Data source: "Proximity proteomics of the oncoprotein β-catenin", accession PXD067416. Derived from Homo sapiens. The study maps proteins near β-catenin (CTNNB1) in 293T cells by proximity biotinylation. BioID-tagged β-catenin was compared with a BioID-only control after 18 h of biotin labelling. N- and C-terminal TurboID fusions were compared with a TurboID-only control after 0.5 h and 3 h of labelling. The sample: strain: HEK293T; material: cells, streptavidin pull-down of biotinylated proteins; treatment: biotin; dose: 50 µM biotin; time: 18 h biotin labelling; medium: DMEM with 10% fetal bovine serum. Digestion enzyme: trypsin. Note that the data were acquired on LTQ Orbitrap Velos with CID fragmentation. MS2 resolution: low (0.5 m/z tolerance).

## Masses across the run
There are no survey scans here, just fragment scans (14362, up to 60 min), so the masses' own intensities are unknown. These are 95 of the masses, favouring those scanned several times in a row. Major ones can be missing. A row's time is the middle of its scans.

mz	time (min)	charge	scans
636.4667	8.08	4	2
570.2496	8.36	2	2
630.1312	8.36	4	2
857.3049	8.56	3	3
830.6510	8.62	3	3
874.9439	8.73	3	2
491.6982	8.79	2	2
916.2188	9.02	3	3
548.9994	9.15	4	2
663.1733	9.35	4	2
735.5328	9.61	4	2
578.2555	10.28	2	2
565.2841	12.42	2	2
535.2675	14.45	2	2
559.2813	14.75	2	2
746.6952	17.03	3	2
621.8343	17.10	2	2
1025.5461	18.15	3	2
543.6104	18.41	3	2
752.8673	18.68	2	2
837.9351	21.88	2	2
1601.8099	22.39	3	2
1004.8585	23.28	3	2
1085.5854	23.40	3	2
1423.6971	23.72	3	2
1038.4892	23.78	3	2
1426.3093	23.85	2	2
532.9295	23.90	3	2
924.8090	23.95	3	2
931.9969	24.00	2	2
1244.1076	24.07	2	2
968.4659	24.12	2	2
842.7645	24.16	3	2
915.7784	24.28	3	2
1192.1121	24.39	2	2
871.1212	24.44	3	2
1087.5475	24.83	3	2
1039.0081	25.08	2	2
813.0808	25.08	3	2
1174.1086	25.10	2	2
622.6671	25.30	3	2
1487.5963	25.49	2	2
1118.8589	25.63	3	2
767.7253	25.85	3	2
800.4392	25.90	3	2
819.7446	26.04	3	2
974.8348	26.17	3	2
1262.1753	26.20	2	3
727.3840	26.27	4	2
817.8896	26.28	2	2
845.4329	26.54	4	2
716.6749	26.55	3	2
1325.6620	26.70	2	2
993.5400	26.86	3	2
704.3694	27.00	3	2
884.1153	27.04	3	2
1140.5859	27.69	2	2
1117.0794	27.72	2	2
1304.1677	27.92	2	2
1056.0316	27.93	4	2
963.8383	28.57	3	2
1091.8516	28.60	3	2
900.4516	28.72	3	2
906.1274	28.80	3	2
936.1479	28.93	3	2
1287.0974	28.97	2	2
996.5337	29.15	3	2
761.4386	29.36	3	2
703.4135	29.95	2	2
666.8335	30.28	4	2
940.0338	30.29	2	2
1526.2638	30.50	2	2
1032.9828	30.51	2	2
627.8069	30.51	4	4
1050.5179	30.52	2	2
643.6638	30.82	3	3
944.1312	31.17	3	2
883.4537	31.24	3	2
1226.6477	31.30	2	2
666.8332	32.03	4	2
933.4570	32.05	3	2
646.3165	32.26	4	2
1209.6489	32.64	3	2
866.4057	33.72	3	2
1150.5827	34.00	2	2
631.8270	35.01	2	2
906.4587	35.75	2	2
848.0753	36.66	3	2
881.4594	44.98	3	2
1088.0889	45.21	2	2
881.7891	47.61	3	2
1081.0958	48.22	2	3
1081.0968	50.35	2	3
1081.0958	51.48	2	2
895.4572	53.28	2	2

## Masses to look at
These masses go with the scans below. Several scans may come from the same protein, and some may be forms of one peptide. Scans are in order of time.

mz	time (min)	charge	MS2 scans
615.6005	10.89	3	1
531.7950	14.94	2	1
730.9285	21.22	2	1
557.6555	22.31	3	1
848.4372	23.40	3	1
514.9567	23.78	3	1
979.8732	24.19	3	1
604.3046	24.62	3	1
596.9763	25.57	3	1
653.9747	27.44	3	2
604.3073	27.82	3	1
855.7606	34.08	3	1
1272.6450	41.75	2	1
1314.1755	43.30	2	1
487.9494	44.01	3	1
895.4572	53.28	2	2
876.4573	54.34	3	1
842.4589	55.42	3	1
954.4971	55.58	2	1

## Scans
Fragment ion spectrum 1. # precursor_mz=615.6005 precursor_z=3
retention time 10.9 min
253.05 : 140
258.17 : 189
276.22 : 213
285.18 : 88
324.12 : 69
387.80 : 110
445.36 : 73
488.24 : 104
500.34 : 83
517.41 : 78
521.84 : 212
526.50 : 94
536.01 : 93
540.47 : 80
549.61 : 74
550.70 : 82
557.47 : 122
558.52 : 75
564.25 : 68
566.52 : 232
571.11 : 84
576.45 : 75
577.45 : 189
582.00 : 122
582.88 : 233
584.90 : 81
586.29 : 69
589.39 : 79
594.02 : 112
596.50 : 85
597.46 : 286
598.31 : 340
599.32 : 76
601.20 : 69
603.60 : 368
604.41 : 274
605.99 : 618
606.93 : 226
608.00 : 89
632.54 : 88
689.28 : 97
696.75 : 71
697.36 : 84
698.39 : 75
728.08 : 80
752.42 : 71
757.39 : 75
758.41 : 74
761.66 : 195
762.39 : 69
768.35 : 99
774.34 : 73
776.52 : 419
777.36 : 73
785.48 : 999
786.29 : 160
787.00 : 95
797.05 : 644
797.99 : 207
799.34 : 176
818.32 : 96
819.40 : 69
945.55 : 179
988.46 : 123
Ions assigned:
276.22: y2+
488.24: y4+
774.34: y7+
387.80: y7++
445.36: y8++
603.60: y11++
632.54: y12++
696.75: y13++
761.66: y14++
797.05: y15++
577.45: y16+++
253.05: b2+
324.12: b3+
582.00: b5+
728.08: b14++
785.48: b15++
258.17: y2-H2O+
598.31: y5-H2O+
757.39: y7-NH3+
752.42: y14-H2O++
564.25: b5-H2O+
776.52: b15-H2O++
Likeliest peptide: DHAEEGTSEDGTKPDEK (0.99)

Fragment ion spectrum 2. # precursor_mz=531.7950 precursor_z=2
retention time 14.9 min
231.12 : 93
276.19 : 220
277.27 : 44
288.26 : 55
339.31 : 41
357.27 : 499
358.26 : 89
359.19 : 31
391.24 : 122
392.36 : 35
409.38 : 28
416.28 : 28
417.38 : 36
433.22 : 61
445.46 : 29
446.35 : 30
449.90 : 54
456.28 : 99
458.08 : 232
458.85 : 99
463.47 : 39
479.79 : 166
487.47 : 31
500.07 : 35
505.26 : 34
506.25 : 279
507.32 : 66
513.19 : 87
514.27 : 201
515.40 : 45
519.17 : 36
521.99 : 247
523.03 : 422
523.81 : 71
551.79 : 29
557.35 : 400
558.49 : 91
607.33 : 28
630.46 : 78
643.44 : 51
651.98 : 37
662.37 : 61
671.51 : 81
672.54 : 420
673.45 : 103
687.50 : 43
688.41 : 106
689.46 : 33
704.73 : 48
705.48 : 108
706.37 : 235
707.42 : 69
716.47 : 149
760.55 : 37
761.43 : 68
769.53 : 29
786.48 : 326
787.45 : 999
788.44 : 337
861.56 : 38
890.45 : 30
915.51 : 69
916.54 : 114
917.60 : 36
Ions assigned:
357.27: y3+
557.35: y5+
672.54: y6+
787.45: y7+
915.51: y8+
276.19: b2+
391.24: b3+
506.25: b4+
706.37: b6+
916.54: b8+
339.31: y3-H2O+
769.53: y7-H2O+
688.41: b6-H2O+
523.03: precursor-H2O++
358.26: y3+ isotope
392.36: b3+ isotope
507.32: b4+ isotope
558.49: y5+ isotope
673.45: y6+ isotope
707.42: b6+ isotope
788.44: y7+ isotope
917.60: b8+ isotope
Likeliest peptide: FKDDSLPIK (0.99)

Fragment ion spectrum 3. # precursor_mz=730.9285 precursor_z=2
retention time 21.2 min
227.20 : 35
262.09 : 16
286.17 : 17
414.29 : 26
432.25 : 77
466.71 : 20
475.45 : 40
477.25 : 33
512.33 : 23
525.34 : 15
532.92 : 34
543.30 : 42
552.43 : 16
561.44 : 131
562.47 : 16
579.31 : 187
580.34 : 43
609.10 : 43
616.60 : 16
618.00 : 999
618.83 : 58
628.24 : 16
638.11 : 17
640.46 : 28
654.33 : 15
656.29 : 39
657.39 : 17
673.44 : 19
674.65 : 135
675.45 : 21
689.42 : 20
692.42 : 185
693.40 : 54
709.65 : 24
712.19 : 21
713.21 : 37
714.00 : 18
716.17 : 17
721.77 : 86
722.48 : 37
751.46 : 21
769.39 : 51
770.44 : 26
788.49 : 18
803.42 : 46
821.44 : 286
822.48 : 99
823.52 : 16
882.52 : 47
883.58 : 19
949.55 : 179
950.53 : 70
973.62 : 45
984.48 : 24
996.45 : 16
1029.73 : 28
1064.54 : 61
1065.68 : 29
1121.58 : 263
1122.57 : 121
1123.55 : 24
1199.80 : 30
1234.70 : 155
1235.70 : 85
Ions assigned:
262.09: y2+
432.25: y4+
579.31: y5+
692.42: y6+
821.44: y7+
949.55: y8+
475.45: y8++
1064.54: y9+
532.92: y9++
1121.58: y10+
561.44: y10++
1234.70: y11+
618.00: y11++
674.65: y12++
227.20: b2+
512.33: b5+
640.46: b6+
769.39: b7+
882.52: b8+
1029.73: b9+
1199.80: b11+
414.29: y4-H2O+
803.42: y7-H2O+
751.46: b7-H2O+
721.77: precursor-H2O++
580.34: y5+ isotope
693.40: y6+ isotope
770.44: b7+ isotope
822.48: y7+ isotope
883.58: b8+ isotope
950.53: y8+ isotope
1065.68: y9+ isotope
1122.57: y10+ isotope
1235.70: y11+ isotope
Likeliest peptide: LIIGDKEIFGISR (0.99)

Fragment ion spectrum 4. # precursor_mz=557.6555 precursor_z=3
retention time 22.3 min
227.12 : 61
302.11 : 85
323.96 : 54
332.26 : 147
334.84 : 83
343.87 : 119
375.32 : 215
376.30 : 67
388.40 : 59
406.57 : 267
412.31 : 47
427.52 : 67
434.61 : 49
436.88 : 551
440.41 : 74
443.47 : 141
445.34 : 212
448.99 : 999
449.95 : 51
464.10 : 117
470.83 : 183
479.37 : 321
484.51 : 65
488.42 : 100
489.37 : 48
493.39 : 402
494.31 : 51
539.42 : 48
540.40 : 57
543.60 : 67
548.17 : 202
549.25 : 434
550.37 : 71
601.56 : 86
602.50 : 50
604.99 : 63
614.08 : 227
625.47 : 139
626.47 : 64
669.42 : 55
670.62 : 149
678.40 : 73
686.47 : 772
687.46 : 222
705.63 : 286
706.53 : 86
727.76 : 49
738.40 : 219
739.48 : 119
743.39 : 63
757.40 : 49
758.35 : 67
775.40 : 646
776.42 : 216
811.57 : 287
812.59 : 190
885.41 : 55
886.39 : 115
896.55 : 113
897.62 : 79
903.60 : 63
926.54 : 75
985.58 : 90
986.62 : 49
Ions assigned:
332.26: y3+
445.34: y4+
686.47: y6+
343.87: y6++
896.55: y8+
448.99: y8++
743.39: y13++
549.25: b5+
775.40: b7+
388.40: b7++
436.88: b8++
985.58: b9+
493.39: b9++
614.08: b11++
670.62: b12++
540.40: y5-H2O+
669.42: y6-NH3+
757.40: b7-H2O+
550.37: b5+ isotope
687.46: y6+ isotope
776.42: b7+ isotope
897.62: y8+ isotope
986.62: b9+ isotope
Likeliest peptide: KGYSLPEPIQLLNAK (0.99)

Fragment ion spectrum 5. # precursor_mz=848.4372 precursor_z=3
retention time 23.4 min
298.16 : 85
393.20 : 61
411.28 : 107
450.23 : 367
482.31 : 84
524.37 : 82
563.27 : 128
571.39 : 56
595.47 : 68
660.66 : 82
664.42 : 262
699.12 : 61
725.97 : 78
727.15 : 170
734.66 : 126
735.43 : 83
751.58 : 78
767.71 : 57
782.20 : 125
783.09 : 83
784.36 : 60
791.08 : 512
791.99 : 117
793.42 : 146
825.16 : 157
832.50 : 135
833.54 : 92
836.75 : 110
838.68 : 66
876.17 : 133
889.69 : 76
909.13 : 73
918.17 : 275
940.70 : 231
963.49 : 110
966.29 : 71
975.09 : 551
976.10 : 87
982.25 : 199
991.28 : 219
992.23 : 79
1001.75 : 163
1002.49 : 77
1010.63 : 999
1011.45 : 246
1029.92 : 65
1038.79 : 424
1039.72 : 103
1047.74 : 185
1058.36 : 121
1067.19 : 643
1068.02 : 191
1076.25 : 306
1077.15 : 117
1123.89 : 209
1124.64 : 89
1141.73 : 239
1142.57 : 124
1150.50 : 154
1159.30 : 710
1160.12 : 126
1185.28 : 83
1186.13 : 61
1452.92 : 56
Ions assigned:
393.20: y3+
450.23: y4+
563.27: y5+
664.42: y6+
793.42: y7+
963.49: y9+
482.31: y9++
751.58: y14++
825.16: y15++
889.69: y16++
918.17: y17++
975.09: y18++
1010.63: y19++
1067.19: y20++
1123.89: y21++
1159.30: y22++
298.16: b3+
411.28: b4+
524.37: b5+
595.47: b6+
1452.92: b14+
727.15: b14++
791.08: b15++
876.17: b17++
940.70: b18++
991.28: b19++
1047.74: b20++
1076.25: b21++
1141.73: b22++
1185.28: b23++
832.50: y8-H2O+
909.13: y17-H2O++
782.20: b15-H2O++
838.68: b16-H2O++
982.25: b19-H2O++
1038.79: b20-H2O++
833.54: y8-H2O+ isotope
Likeliest peptide: LIALLANGEFHSGEQLGETLGMSR (0.99)

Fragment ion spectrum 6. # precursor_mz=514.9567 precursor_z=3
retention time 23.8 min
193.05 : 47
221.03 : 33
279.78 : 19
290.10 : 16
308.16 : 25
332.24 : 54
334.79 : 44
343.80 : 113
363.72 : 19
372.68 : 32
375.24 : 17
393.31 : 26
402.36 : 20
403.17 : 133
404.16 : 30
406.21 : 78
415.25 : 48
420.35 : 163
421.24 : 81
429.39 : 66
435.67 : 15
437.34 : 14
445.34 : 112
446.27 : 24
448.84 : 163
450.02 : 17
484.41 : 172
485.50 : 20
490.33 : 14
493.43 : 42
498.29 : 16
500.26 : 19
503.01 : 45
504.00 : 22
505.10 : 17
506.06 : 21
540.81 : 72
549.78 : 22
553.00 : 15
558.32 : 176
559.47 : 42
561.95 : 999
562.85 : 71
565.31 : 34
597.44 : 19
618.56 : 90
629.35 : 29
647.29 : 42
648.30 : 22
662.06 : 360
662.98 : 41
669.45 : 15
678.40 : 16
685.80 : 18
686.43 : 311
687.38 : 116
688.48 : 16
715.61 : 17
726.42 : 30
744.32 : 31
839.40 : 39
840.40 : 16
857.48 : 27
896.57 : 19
Against scan 4, this peptide measures about 128.10 Da lighter. Recurring here: scan 4's y3+, y4+, y6+, y6++, y8+ and y8++. Shifted by that mass, divided by the ion's charge: that scan's b7+ to 647.29 (b6+ here), b8++ to 372.68 (b7++ here), b9+ to 857.48 (b8+ here), b9++ to 429.39 (b8++ here), b11++ to 549.78 (b10++ here).
Ions assigned:
332.24: y3+
445.34: y4+
558.32: y5+
686.43: y6+
343.80: y6++
896.57: y8+
448.84: y8++
561.95: y10++
618.56: y11++
662.06: y12++
221.03: b2+
308.16: b3+
647.29: b6+
744.32: b7+
372.68: b7++
857.48: b8+
429.39: b8++
493.43: b9++
549.78: b10++
403.17: b4-H2O+
629.35: b6-H2O+
839.40: b8-H2O+
420.35: b8-H2O++
484.41: b9-H2O++
540.81: b10-H2O++
193.05: a2+
404.16: b4-H2O+ isotope
446.27: y4+ isotope
559.47: y5+ isotope
648.30: b6+ isotope
687.38: y6+ isotope
840.40: b8-H2O+ isotope
Likeliest peptide: GYSLPEPIQLLNAK (0.99)

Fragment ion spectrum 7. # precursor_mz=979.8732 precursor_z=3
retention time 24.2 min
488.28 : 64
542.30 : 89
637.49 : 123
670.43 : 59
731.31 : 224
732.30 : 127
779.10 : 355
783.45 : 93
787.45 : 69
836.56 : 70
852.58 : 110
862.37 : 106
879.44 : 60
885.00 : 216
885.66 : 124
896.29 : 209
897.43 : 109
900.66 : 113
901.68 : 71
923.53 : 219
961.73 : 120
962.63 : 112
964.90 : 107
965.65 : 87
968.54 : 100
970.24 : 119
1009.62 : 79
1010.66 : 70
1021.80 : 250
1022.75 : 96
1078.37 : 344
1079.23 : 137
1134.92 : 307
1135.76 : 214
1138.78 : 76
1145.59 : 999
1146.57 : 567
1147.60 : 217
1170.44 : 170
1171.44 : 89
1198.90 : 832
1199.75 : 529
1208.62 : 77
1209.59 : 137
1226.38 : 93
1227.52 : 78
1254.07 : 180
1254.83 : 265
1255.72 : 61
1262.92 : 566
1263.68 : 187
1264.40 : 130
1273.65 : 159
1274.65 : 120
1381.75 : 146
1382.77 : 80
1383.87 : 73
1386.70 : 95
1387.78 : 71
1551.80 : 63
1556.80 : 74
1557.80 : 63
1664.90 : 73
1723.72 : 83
Ions assigned:
488.28: y4+
731.31: y7+
862.37: y8+
1145.59: y10+
1273.65: y11+
637.49: y11++
1386.70: y12+
1556.80: y14+
779.10: y14++
836.56: y15++
900.66: y16++
964.90: y17++
1021.80: y18++
1078.37: y19++
1134.92: y20++
1170.44: y21++
1198.90: y22++
1262.92: y23++
885.00: y24+++
923.53: y25+++
542.30: b5+
670.43: b7+
783.45: b8+
1009.62: b10+
1138.78: b11+
1381.75: b13+
1551.80: b15+
1664.90: b16+
879.44: b9-NH3+
732.30: y7+ isotope
1146.57: y10+ isotope
1274.65: y11+ isotope
1382.77: b13+ isotope
1387.78: y12+ isotope
1557.80: y14+ isotope
Likeliest peptide: GIDKQGALLLEQDGIIKPWMGGEISLR (0.99)

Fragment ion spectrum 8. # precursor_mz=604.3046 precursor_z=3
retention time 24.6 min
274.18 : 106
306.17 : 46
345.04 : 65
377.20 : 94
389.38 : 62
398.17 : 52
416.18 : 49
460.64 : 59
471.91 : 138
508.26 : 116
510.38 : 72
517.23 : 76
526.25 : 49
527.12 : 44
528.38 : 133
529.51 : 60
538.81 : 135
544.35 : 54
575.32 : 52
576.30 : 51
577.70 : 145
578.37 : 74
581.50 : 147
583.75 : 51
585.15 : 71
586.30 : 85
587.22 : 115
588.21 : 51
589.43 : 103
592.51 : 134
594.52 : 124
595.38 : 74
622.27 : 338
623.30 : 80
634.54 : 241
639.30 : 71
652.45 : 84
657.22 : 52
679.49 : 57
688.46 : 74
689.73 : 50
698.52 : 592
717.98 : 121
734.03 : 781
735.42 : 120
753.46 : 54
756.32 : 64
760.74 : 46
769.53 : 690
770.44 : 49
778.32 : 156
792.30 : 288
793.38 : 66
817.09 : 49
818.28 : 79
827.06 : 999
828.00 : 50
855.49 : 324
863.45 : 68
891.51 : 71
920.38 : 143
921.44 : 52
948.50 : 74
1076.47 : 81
Ions assigned: none
Likeliest peptide: no reliable match

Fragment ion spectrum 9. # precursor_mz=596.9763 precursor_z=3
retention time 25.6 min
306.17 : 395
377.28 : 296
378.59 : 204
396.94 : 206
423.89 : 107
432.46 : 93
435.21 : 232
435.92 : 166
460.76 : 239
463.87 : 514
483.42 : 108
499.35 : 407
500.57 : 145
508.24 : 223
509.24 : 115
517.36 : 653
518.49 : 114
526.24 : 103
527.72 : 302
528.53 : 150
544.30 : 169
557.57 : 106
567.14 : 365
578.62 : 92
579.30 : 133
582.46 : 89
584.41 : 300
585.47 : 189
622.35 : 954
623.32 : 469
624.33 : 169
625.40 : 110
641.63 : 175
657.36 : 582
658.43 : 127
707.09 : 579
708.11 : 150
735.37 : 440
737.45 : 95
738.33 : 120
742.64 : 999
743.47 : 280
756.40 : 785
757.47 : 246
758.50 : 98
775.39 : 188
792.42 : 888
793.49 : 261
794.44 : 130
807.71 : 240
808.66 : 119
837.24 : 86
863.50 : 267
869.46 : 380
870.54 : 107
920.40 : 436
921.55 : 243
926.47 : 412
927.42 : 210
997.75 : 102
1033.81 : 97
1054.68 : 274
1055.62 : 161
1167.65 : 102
Ions assigned:
306.17: y2+
377.28: y3+
508.24: y4+
622.35: y5+
735.37: y6+
792.42: y7+
396.94: y7++
863.50: y8+
432.46: y8++
920.40: y9+
460.76: y9++
517.36: y10++
567.14: y11++
544.30: b6+
657.36: b7+
756.40: b8+
869.46: b9+
435.21: b9++
926.47: b10+
463.87: b10++
499.35: b11++
1054.68: b12+
527.72: b12++
1167.65: b13+
584.41: b13++
641.63: b14++
707.09: b15++
742.64: b16++
775.39: y7-NH3+
526.24: b6-H2O+
623.32: y5+ isotope
658.43: b7+ isotope
757.47: b8+ isotope
793.49: y7+ isotope
870.54: b9+ isotope
921.55: y9+ isotope
927.42: b10+ isotope
1055.62: b12+ isotope
Likeliest peptide: TGDAAQIVIGAGINMAMR (0.99)

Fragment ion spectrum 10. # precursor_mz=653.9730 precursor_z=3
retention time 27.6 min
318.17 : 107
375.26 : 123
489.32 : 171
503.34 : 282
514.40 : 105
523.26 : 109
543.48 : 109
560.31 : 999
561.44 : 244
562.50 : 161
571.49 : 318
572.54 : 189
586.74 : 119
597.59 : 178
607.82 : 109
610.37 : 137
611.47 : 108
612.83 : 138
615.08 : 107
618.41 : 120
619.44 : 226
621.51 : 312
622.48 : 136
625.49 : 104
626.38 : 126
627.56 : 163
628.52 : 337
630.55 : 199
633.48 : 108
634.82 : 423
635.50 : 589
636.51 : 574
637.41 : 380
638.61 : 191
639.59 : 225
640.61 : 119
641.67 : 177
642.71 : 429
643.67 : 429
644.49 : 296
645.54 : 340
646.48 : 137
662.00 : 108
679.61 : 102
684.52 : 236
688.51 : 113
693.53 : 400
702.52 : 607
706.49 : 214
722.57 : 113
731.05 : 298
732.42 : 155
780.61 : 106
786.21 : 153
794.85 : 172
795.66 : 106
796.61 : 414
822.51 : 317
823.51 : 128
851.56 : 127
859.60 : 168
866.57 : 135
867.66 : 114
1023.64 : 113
Ions assigned:
618.41: y6+
615.08: y12++
375.26: b4+
732.42: b8+
571.49: b12++
628.52: b13++
503.34: y5+ or b5+
Likeliest peptide: GDDSKATGPPSQNSN(deam)IGTGR (0.45)

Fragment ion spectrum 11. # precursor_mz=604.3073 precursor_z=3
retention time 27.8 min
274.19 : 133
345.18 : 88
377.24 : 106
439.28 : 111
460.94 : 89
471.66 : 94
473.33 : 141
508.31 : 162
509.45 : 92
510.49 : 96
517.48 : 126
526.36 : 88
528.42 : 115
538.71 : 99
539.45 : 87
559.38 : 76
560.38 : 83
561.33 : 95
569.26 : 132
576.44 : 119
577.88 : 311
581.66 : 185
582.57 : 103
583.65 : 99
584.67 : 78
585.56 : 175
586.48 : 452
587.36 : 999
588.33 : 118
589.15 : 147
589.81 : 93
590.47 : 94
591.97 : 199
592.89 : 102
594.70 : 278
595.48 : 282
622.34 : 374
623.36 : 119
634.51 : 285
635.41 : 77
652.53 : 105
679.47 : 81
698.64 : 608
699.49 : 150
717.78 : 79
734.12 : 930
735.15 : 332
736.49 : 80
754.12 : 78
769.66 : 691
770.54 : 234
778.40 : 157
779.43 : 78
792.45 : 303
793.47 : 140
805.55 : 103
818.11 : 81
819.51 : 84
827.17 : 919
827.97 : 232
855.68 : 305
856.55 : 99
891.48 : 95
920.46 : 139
Ions assigned: none
Likeliest peptide: no peptide assigned

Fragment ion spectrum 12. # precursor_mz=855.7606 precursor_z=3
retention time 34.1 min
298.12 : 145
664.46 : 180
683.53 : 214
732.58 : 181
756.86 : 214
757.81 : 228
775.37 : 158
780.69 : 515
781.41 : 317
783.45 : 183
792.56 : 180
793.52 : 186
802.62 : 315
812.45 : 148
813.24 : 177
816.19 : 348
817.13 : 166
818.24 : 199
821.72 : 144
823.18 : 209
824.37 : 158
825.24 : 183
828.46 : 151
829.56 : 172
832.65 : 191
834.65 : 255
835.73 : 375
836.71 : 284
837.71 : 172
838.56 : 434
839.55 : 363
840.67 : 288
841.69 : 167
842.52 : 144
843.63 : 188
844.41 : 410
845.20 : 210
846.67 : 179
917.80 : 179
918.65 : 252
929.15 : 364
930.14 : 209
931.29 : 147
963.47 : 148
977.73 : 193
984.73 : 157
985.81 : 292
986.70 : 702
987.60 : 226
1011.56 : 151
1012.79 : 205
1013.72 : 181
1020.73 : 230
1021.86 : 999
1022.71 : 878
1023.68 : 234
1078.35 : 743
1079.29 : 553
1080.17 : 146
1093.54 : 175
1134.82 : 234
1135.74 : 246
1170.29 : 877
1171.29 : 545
Ions assigned:
793.52: y7+
963.47: y9+
825.24: y15++
929.15: y17++
985.81: y18++
1021.86: y19++
1078.35: y20++
1134.82: y21++
756.86: y21+++
1170.29: y22++
780.69: y22+++
818.24: y23+++
298.12: b3+
775.37: y7-H2O+
664.46: y6+ or b13-H2O++
Likeliest peptide: LIALLANGEFHSGEQLGETLGMSR and a sodium ion in place of a proton (+21.982 Da), position not fixed by the fragments (0.40)

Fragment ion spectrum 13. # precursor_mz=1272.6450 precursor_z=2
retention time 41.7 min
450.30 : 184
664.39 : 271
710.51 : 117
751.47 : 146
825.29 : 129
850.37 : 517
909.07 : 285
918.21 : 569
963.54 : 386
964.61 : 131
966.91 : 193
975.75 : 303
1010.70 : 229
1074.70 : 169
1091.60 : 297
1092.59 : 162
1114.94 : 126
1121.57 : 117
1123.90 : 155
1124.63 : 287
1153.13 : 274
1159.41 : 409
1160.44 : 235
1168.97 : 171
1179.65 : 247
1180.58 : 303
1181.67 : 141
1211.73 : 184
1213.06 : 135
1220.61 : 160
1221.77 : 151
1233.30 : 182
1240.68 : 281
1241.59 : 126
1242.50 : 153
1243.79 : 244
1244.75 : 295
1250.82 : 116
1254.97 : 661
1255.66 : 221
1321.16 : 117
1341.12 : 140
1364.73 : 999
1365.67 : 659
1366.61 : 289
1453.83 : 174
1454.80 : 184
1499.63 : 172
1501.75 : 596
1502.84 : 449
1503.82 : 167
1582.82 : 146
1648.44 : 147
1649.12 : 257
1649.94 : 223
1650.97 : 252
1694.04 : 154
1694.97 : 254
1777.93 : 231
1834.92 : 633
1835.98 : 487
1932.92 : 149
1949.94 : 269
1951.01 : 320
Relative to scan 5, this peptide measures about 0.99 Da heavier. Shared peaks include scan 5's y4+, y6+, y9+, y14++, y17++ and y22++.
Ions assigned:
450.30: y4+
664.39: y6+
850.37: y8+
963.54: y9+
1091.60: y10+
1220.61: y11+
1364.73: y13+
1501.75: y14+
751.47: y14++
1777.93: y16+
1834.92: y17+
918.21: y17++
1949.94: y18+
975.75: y18++
1159.41: y22++
710.51: b7+
1180.58: b11+
1453.83: b14+
1694.97: b16+
909.07: y17-H2O++
1932.92: y18-NH3+
964.61: y9+ isotope
1092.59: y10+ isotope
1181.67: b11+ isotope
1221.77: y11+ isotope
1365.67: y13+ isotope
1454.80: b14+ isotope
1502.84: y14+ isotope
1835.98: y17+ isotope
1951.01: y18+ isotope
Likeliest peptide: LIALLAN(deam)GEFHSGEQLGETLGMSR (0.99)

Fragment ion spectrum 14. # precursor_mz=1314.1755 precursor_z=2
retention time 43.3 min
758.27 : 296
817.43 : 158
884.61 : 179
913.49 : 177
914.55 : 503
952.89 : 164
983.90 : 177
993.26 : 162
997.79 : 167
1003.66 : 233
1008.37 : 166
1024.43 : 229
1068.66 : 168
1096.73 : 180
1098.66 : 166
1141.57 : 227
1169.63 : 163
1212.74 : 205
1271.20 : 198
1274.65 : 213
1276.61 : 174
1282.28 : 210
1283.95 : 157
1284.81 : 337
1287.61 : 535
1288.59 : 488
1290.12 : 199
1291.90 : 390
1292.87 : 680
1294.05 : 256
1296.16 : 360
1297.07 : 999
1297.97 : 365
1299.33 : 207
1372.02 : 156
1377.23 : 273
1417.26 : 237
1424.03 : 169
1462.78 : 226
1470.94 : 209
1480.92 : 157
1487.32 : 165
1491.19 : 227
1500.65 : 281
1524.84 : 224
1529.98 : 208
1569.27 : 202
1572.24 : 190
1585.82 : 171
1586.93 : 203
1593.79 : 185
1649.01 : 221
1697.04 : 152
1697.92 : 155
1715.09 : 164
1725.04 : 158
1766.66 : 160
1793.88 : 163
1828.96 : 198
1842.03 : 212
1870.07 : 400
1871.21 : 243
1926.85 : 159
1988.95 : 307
Ions assigned:
758.27: y7+
1529.98: y13+
1586.93: y14+
1715.09: y15+
1828.96: y16+
913.49: b8+
1098.66: b10+
1284.81: b11+
1870.07: b16+
1212.74: y11-H2O+
1697.04: y15-H2O+
1024.43: b9-NH3+
1480.92: b13-H2O+
1697.92: y15-H2O+ isotope
1871.21: b16+ isotope
Likeliest peptide: RVEESVVNQGWITLQ(deam)EAGINLDR (0.70)

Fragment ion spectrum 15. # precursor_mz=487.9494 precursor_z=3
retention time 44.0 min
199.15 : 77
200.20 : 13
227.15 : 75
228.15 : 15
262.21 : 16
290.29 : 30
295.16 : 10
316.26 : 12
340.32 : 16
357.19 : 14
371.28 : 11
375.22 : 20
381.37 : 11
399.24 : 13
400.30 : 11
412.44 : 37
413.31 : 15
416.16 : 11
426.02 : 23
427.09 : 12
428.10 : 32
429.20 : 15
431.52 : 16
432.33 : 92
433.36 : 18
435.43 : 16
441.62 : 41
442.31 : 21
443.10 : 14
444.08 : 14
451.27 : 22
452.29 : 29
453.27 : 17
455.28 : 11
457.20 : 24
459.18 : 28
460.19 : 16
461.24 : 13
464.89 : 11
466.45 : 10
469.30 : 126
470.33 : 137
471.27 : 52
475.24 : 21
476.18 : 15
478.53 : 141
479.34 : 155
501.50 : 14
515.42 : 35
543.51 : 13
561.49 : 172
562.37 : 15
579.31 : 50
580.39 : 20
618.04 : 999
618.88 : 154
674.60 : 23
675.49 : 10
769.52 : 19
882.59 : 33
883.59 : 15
Ions assigned:
432.33: y4+
579.31: y5+
290.29: y5++
475.24: y8++
561.49: y10++
618.04: y11++
412.44: y11+++
674.60: y12++
227.15: b2+
882.59: b8+
515.42: b9++
433.36: y4+ isotope
580.39: y5+ isotope
883.59: b8+ isotope
Likeliest peptide: LIIGDKEIFGISR via the M+1 peak (0.90)

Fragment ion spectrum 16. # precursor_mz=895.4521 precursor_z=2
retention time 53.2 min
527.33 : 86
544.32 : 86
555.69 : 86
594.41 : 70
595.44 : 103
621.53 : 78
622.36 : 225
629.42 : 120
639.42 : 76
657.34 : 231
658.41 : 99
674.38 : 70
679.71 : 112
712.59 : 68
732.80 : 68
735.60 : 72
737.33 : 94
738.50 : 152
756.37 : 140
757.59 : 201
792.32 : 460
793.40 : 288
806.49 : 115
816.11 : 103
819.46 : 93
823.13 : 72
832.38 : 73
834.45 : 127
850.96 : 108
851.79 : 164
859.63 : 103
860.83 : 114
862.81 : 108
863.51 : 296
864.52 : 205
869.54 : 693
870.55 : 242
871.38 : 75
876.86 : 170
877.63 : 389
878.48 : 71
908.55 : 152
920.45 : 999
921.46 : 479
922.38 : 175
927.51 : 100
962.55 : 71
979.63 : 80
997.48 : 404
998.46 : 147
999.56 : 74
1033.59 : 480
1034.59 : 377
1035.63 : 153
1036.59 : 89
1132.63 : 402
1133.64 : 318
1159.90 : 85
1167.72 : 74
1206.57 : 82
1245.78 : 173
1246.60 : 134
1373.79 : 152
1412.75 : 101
Ions assigned:
622.36: y5+
735.60: y6+
792.32: y7+
863.51: y8+
920.45: y9+
1033.59: y10+
1132.63: y11+
1245.78: y12+
1373.79: y13+
816.11: y16++
544.32: b6+
657.34: b7+
756.37: b8+
869.54: b9+
997.48: b11+
1167.72: b13+
1412.75: b15+
527.33: b6-NH3+
639.42: b7-H2O+
738.50: b8-H2O+
908.55: b10-H2O+
979.63: b11-H2O+
629.42: a7+
658.41: b7+ isotope
793.40: y7+ isotope
864.52: y8+ isotope
870.55: b9+ isotope
921.46: y9+ isotope
998.46: b11+ isotope
1034.59: y10+ isotope
1133.64: y11+ isotope
1246.60: y12+ isotope
Likeliest peptide: TGDAAQIVIGAGINMAMR via the M+1 peak (0.90)

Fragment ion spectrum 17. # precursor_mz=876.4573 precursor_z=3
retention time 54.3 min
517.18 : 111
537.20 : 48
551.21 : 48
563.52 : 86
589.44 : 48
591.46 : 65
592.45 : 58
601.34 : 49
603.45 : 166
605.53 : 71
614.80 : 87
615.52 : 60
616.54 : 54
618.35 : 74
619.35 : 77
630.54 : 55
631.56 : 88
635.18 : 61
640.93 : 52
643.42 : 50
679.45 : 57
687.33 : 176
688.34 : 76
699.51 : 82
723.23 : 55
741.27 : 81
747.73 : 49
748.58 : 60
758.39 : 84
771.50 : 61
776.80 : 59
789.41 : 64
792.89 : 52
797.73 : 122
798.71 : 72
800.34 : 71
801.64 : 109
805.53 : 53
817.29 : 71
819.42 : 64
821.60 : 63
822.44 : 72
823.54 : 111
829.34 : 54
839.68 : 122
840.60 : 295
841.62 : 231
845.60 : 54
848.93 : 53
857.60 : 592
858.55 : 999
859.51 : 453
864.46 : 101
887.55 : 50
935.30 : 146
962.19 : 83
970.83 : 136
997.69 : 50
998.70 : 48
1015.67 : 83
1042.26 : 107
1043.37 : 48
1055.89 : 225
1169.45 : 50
Ions assigned:
517.18: y4+
687.33: y6+
758.39: y7+
887.55: y8+
1015.67: y9+
615.52: y11++
857.60: y15++
601.34: b5+
643.42: b11++
935.30: b16++
970.83: b17++
1055.89: b19++
962.19: b17-H2O++
741.27: y7-NH3+ or b13-H2O++
688.34: y6+ isotope
Likeliest peptide: RVEESVVN(deam)QGWITLQEAGINLDR (0.60) / RVEESVVNQ(deam)GWITLQEAGINLDR (0.15) / RVEESVVNQGWITLQEAGINLDR via the M+1 peak (0.05)

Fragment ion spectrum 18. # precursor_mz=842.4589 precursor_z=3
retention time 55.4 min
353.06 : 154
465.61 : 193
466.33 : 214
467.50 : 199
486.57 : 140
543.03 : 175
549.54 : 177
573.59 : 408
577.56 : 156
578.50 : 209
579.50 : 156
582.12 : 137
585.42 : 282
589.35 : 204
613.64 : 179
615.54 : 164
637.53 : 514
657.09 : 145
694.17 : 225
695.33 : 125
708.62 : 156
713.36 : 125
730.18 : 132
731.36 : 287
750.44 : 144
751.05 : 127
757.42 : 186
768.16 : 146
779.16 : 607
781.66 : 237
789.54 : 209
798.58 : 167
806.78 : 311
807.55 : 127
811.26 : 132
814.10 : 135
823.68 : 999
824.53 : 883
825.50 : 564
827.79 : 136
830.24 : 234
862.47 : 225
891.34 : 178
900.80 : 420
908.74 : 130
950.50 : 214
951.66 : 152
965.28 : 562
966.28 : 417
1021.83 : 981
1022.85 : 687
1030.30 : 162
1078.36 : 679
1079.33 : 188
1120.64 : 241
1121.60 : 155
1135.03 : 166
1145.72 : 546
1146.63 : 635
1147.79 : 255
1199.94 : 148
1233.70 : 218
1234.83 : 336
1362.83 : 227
Ions assigned:
731.36: y7+
862.47: y8+
1145.72: y10+
573.59: y10++
637.53: y11++
694.17: y12++
750.44: y13++
779.16: y14++
900.80: y16++
965.28: y17++
1021.83: y18++
1078.36: y19++
1135.03: y20++
466.33: b5-NH3+
950.50: b9-H2O+
1120.64: b11-H2O+
1233.70: b12-H2O+
730.18: b14-H2O++
951.66: b9-H2O+ isotope
1121.60: b11-H2O+ isotope
Likeliest peptide: QGALLLEQDGIIKPWMGGEISLR via the M+1 peak (0.90)

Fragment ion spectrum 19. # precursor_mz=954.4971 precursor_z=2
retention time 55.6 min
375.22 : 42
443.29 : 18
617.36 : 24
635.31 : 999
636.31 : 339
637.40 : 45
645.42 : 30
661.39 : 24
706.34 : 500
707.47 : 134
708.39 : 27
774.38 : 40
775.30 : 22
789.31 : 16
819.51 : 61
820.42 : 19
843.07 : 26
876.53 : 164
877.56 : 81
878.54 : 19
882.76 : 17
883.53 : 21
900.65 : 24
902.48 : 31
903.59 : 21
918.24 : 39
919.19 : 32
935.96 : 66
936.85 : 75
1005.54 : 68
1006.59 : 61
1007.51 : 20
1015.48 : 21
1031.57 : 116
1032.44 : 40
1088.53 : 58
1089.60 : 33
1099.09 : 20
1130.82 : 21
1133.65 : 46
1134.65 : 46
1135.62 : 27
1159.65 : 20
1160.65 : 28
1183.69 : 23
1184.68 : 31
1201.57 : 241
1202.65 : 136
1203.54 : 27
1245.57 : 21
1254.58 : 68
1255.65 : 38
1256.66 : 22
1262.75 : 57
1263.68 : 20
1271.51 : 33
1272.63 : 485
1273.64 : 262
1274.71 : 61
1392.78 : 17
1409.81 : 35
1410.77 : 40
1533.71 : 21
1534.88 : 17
Ions assigned:
375.22: y3+
635.31: y5+
706.34: y6+
819.51: y7+
876.53: y8+
1005.54: y9+
1134.65: y10+
1410.77: y12+
883.53: y15++
645.42: b6+
774.38: b7+
1202.65: b11+
1273.64: b12+
1533.71: b14+
1245.57: y11-H2O+
1392.78: y12-H2O+
1015.48: b9-NH3+
1184.68: b11-H2O+
636.31: y5+ isotope
707.47: y6+ isotope
775.30: b7+ isotope
820.42: y7+ isotope
877.56: y8+ isotope
1135.62: y10+ isotope
1203.54: b11+ isotope
1274.71: b12+ isotope
1534.88: b14+ isotope
Likeliest peptide: AALELFEQ(deam)EGLAPYLSR (0.85) / AALELFEQEGLAPYLSR via the M+1 peak (0.05)

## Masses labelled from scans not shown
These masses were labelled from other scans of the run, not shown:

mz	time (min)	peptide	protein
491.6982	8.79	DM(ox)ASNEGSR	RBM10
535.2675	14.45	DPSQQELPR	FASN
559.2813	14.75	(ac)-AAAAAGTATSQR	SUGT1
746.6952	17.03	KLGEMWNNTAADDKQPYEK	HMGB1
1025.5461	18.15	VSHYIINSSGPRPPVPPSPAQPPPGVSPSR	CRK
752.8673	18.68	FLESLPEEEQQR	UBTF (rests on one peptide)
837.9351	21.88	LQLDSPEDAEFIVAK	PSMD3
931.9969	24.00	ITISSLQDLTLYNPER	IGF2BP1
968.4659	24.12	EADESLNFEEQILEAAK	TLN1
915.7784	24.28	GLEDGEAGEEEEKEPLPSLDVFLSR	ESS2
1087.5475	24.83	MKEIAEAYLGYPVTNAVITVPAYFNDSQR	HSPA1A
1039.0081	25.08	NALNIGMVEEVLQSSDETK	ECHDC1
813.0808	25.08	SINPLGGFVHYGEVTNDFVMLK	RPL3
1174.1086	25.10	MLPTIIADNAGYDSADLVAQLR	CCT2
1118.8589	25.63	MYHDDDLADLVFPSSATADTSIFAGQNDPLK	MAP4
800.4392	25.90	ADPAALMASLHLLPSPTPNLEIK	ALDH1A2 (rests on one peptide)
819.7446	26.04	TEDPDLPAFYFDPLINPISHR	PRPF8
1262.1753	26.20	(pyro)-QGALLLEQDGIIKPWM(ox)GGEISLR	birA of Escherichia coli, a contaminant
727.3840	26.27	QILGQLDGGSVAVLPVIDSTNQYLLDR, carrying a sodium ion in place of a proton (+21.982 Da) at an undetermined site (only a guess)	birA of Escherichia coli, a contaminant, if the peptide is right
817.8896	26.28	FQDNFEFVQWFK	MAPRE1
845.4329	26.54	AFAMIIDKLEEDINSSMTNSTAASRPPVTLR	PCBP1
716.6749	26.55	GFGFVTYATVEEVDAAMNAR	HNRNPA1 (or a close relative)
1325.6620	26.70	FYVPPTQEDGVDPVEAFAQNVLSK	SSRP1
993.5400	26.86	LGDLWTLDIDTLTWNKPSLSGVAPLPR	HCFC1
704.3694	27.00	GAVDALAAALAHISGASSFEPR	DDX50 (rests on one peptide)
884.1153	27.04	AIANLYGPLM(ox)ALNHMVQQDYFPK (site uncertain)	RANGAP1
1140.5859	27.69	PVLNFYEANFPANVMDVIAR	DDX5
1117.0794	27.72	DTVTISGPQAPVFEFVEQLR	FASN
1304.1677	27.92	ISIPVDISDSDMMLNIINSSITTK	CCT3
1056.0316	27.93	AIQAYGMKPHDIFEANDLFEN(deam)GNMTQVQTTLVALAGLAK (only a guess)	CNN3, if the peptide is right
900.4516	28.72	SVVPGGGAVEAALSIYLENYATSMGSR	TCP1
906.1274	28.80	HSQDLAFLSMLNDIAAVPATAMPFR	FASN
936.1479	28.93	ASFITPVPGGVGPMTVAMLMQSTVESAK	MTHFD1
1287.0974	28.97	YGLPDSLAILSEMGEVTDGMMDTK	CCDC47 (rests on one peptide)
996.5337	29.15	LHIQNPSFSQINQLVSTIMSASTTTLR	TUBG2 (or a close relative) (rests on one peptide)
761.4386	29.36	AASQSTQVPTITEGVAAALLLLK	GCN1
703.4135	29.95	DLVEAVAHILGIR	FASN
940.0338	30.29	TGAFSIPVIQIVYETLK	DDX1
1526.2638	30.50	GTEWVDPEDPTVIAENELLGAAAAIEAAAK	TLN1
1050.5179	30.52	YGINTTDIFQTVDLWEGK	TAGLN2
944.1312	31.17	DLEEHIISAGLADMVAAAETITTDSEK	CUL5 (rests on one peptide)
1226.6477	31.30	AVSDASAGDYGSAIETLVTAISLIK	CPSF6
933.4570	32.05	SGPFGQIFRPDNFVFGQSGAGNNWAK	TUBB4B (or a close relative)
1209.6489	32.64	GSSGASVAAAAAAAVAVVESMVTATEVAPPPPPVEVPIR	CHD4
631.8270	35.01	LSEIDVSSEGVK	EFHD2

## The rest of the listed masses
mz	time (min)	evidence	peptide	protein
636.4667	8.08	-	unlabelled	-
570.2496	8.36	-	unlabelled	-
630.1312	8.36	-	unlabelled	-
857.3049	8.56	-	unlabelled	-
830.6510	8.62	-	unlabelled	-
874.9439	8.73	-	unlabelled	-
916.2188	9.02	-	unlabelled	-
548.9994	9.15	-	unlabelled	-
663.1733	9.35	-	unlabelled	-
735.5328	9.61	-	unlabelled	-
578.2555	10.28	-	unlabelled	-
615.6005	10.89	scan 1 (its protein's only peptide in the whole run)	DHAEEGTSEDGTKPDEK	GPATCH8 (rests on one peptide)
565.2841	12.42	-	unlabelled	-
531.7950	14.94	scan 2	FKDDSLPIK	CD2AP
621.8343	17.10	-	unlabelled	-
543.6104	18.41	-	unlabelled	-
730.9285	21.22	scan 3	LIIGDKEIFGISR	birA of Escherichia coli, a contaminant
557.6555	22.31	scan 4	KGYSLPEPIQLLNAK	birA of Escherichia coli, a contaminant
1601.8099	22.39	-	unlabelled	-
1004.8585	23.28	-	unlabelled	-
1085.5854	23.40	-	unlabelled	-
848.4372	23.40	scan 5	LIALLANGEFHSGEQLGETLGMSR	birA of Escherichia coli, a contaminant
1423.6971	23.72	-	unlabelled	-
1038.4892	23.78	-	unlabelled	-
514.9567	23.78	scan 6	GYSLPEPIQLLNAK	birA of Escherichia coli, a contaminant
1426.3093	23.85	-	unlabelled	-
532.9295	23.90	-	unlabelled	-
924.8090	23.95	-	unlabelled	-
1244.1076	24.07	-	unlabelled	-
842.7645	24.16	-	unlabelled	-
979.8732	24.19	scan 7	GIDKQGALLLEQDGIIKPWMGGEISLR	birA of Escherichia coli, a contaminant
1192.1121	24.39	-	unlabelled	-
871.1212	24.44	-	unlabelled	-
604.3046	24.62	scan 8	unlabelled	-
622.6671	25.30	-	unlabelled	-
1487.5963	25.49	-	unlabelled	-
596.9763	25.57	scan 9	TGDAAQIVIGAGINMAMR	birA of Escherichia coli, a contaminant
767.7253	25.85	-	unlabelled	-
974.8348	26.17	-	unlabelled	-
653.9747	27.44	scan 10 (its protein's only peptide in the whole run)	GDDSKATGPPSQNSN(deam)IGTGR (only a guess)	GPATCH8, if the peptide is right (rests on one peptide)
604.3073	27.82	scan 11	unlabelled	-
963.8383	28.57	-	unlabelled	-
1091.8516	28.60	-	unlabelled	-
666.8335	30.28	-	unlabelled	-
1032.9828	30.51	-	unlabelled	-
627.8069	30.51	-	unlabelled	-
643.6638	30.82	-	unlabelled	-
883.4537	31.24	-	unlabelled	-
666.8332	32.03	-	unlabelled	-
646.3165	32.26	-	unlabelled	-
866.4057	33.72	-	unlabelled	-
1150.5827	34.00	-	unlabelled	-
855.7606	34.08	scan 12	LIALLANGEFHSGEQLGETLGMSR and a sodium ion in place of a proton (+21.982 Da), position not fixed by the fragments (only a guess)	birA of Escherichia coli, a contaminant, if the peptide is right
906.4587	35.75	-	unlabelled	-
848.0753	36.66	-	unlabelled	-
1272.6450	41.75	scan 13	LIALLAN(deam)GEFHSGEQLGETLGMSR	birA of Escherichia coli, a contaminant
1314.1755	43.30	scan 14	RVEESVVNQGWITLQ(deam)EAGINLDR (uncertain)	birA of Escherichia coli, a contaminant, if the peptide is right
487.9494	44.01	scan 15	LIIGDKEIFGISR via the M+1 peak	birA of Escherichia coli, a contaminant
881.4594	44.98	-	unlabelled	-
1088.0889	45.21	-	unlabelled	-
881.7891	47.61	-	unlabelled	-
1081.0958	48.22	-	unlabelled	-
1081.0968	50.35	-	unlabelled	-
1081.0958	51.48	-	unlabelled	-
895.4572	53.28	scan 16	TGDAAQIVIGAGINMAMR via the M+1 peak	birA of Escherichia coli, a contaminant
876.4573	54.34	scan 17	RVEESVVN(deam)QGWITLQEAGINLDR (modification uncertain)	birA of Escherichia coli, a contaminant
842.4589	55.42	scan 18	QGALLLEQDGIIKPWMGGEISLR via the M+1 peak	birA of Escherichia coli, a contaminant
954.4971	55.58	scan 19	AALELFEQ(deam)EGLAPYLSR (modification uncertain)	birA of Escherichia coli, a contaminant

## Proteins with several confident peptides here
- Scans 3, 4, 5, 6, 7, 9, 13, 15, 16, 17, 18 and 19: 9 peptides of Bifunctional ligase/repressor BirA (birA, P06709, Escherichia coli), a common contaminant. These scans cover residues 10-33, 56-70, 195-235, 248-264 and 278-317 of its 321 residues. Scans 12 and 14 may belong here too.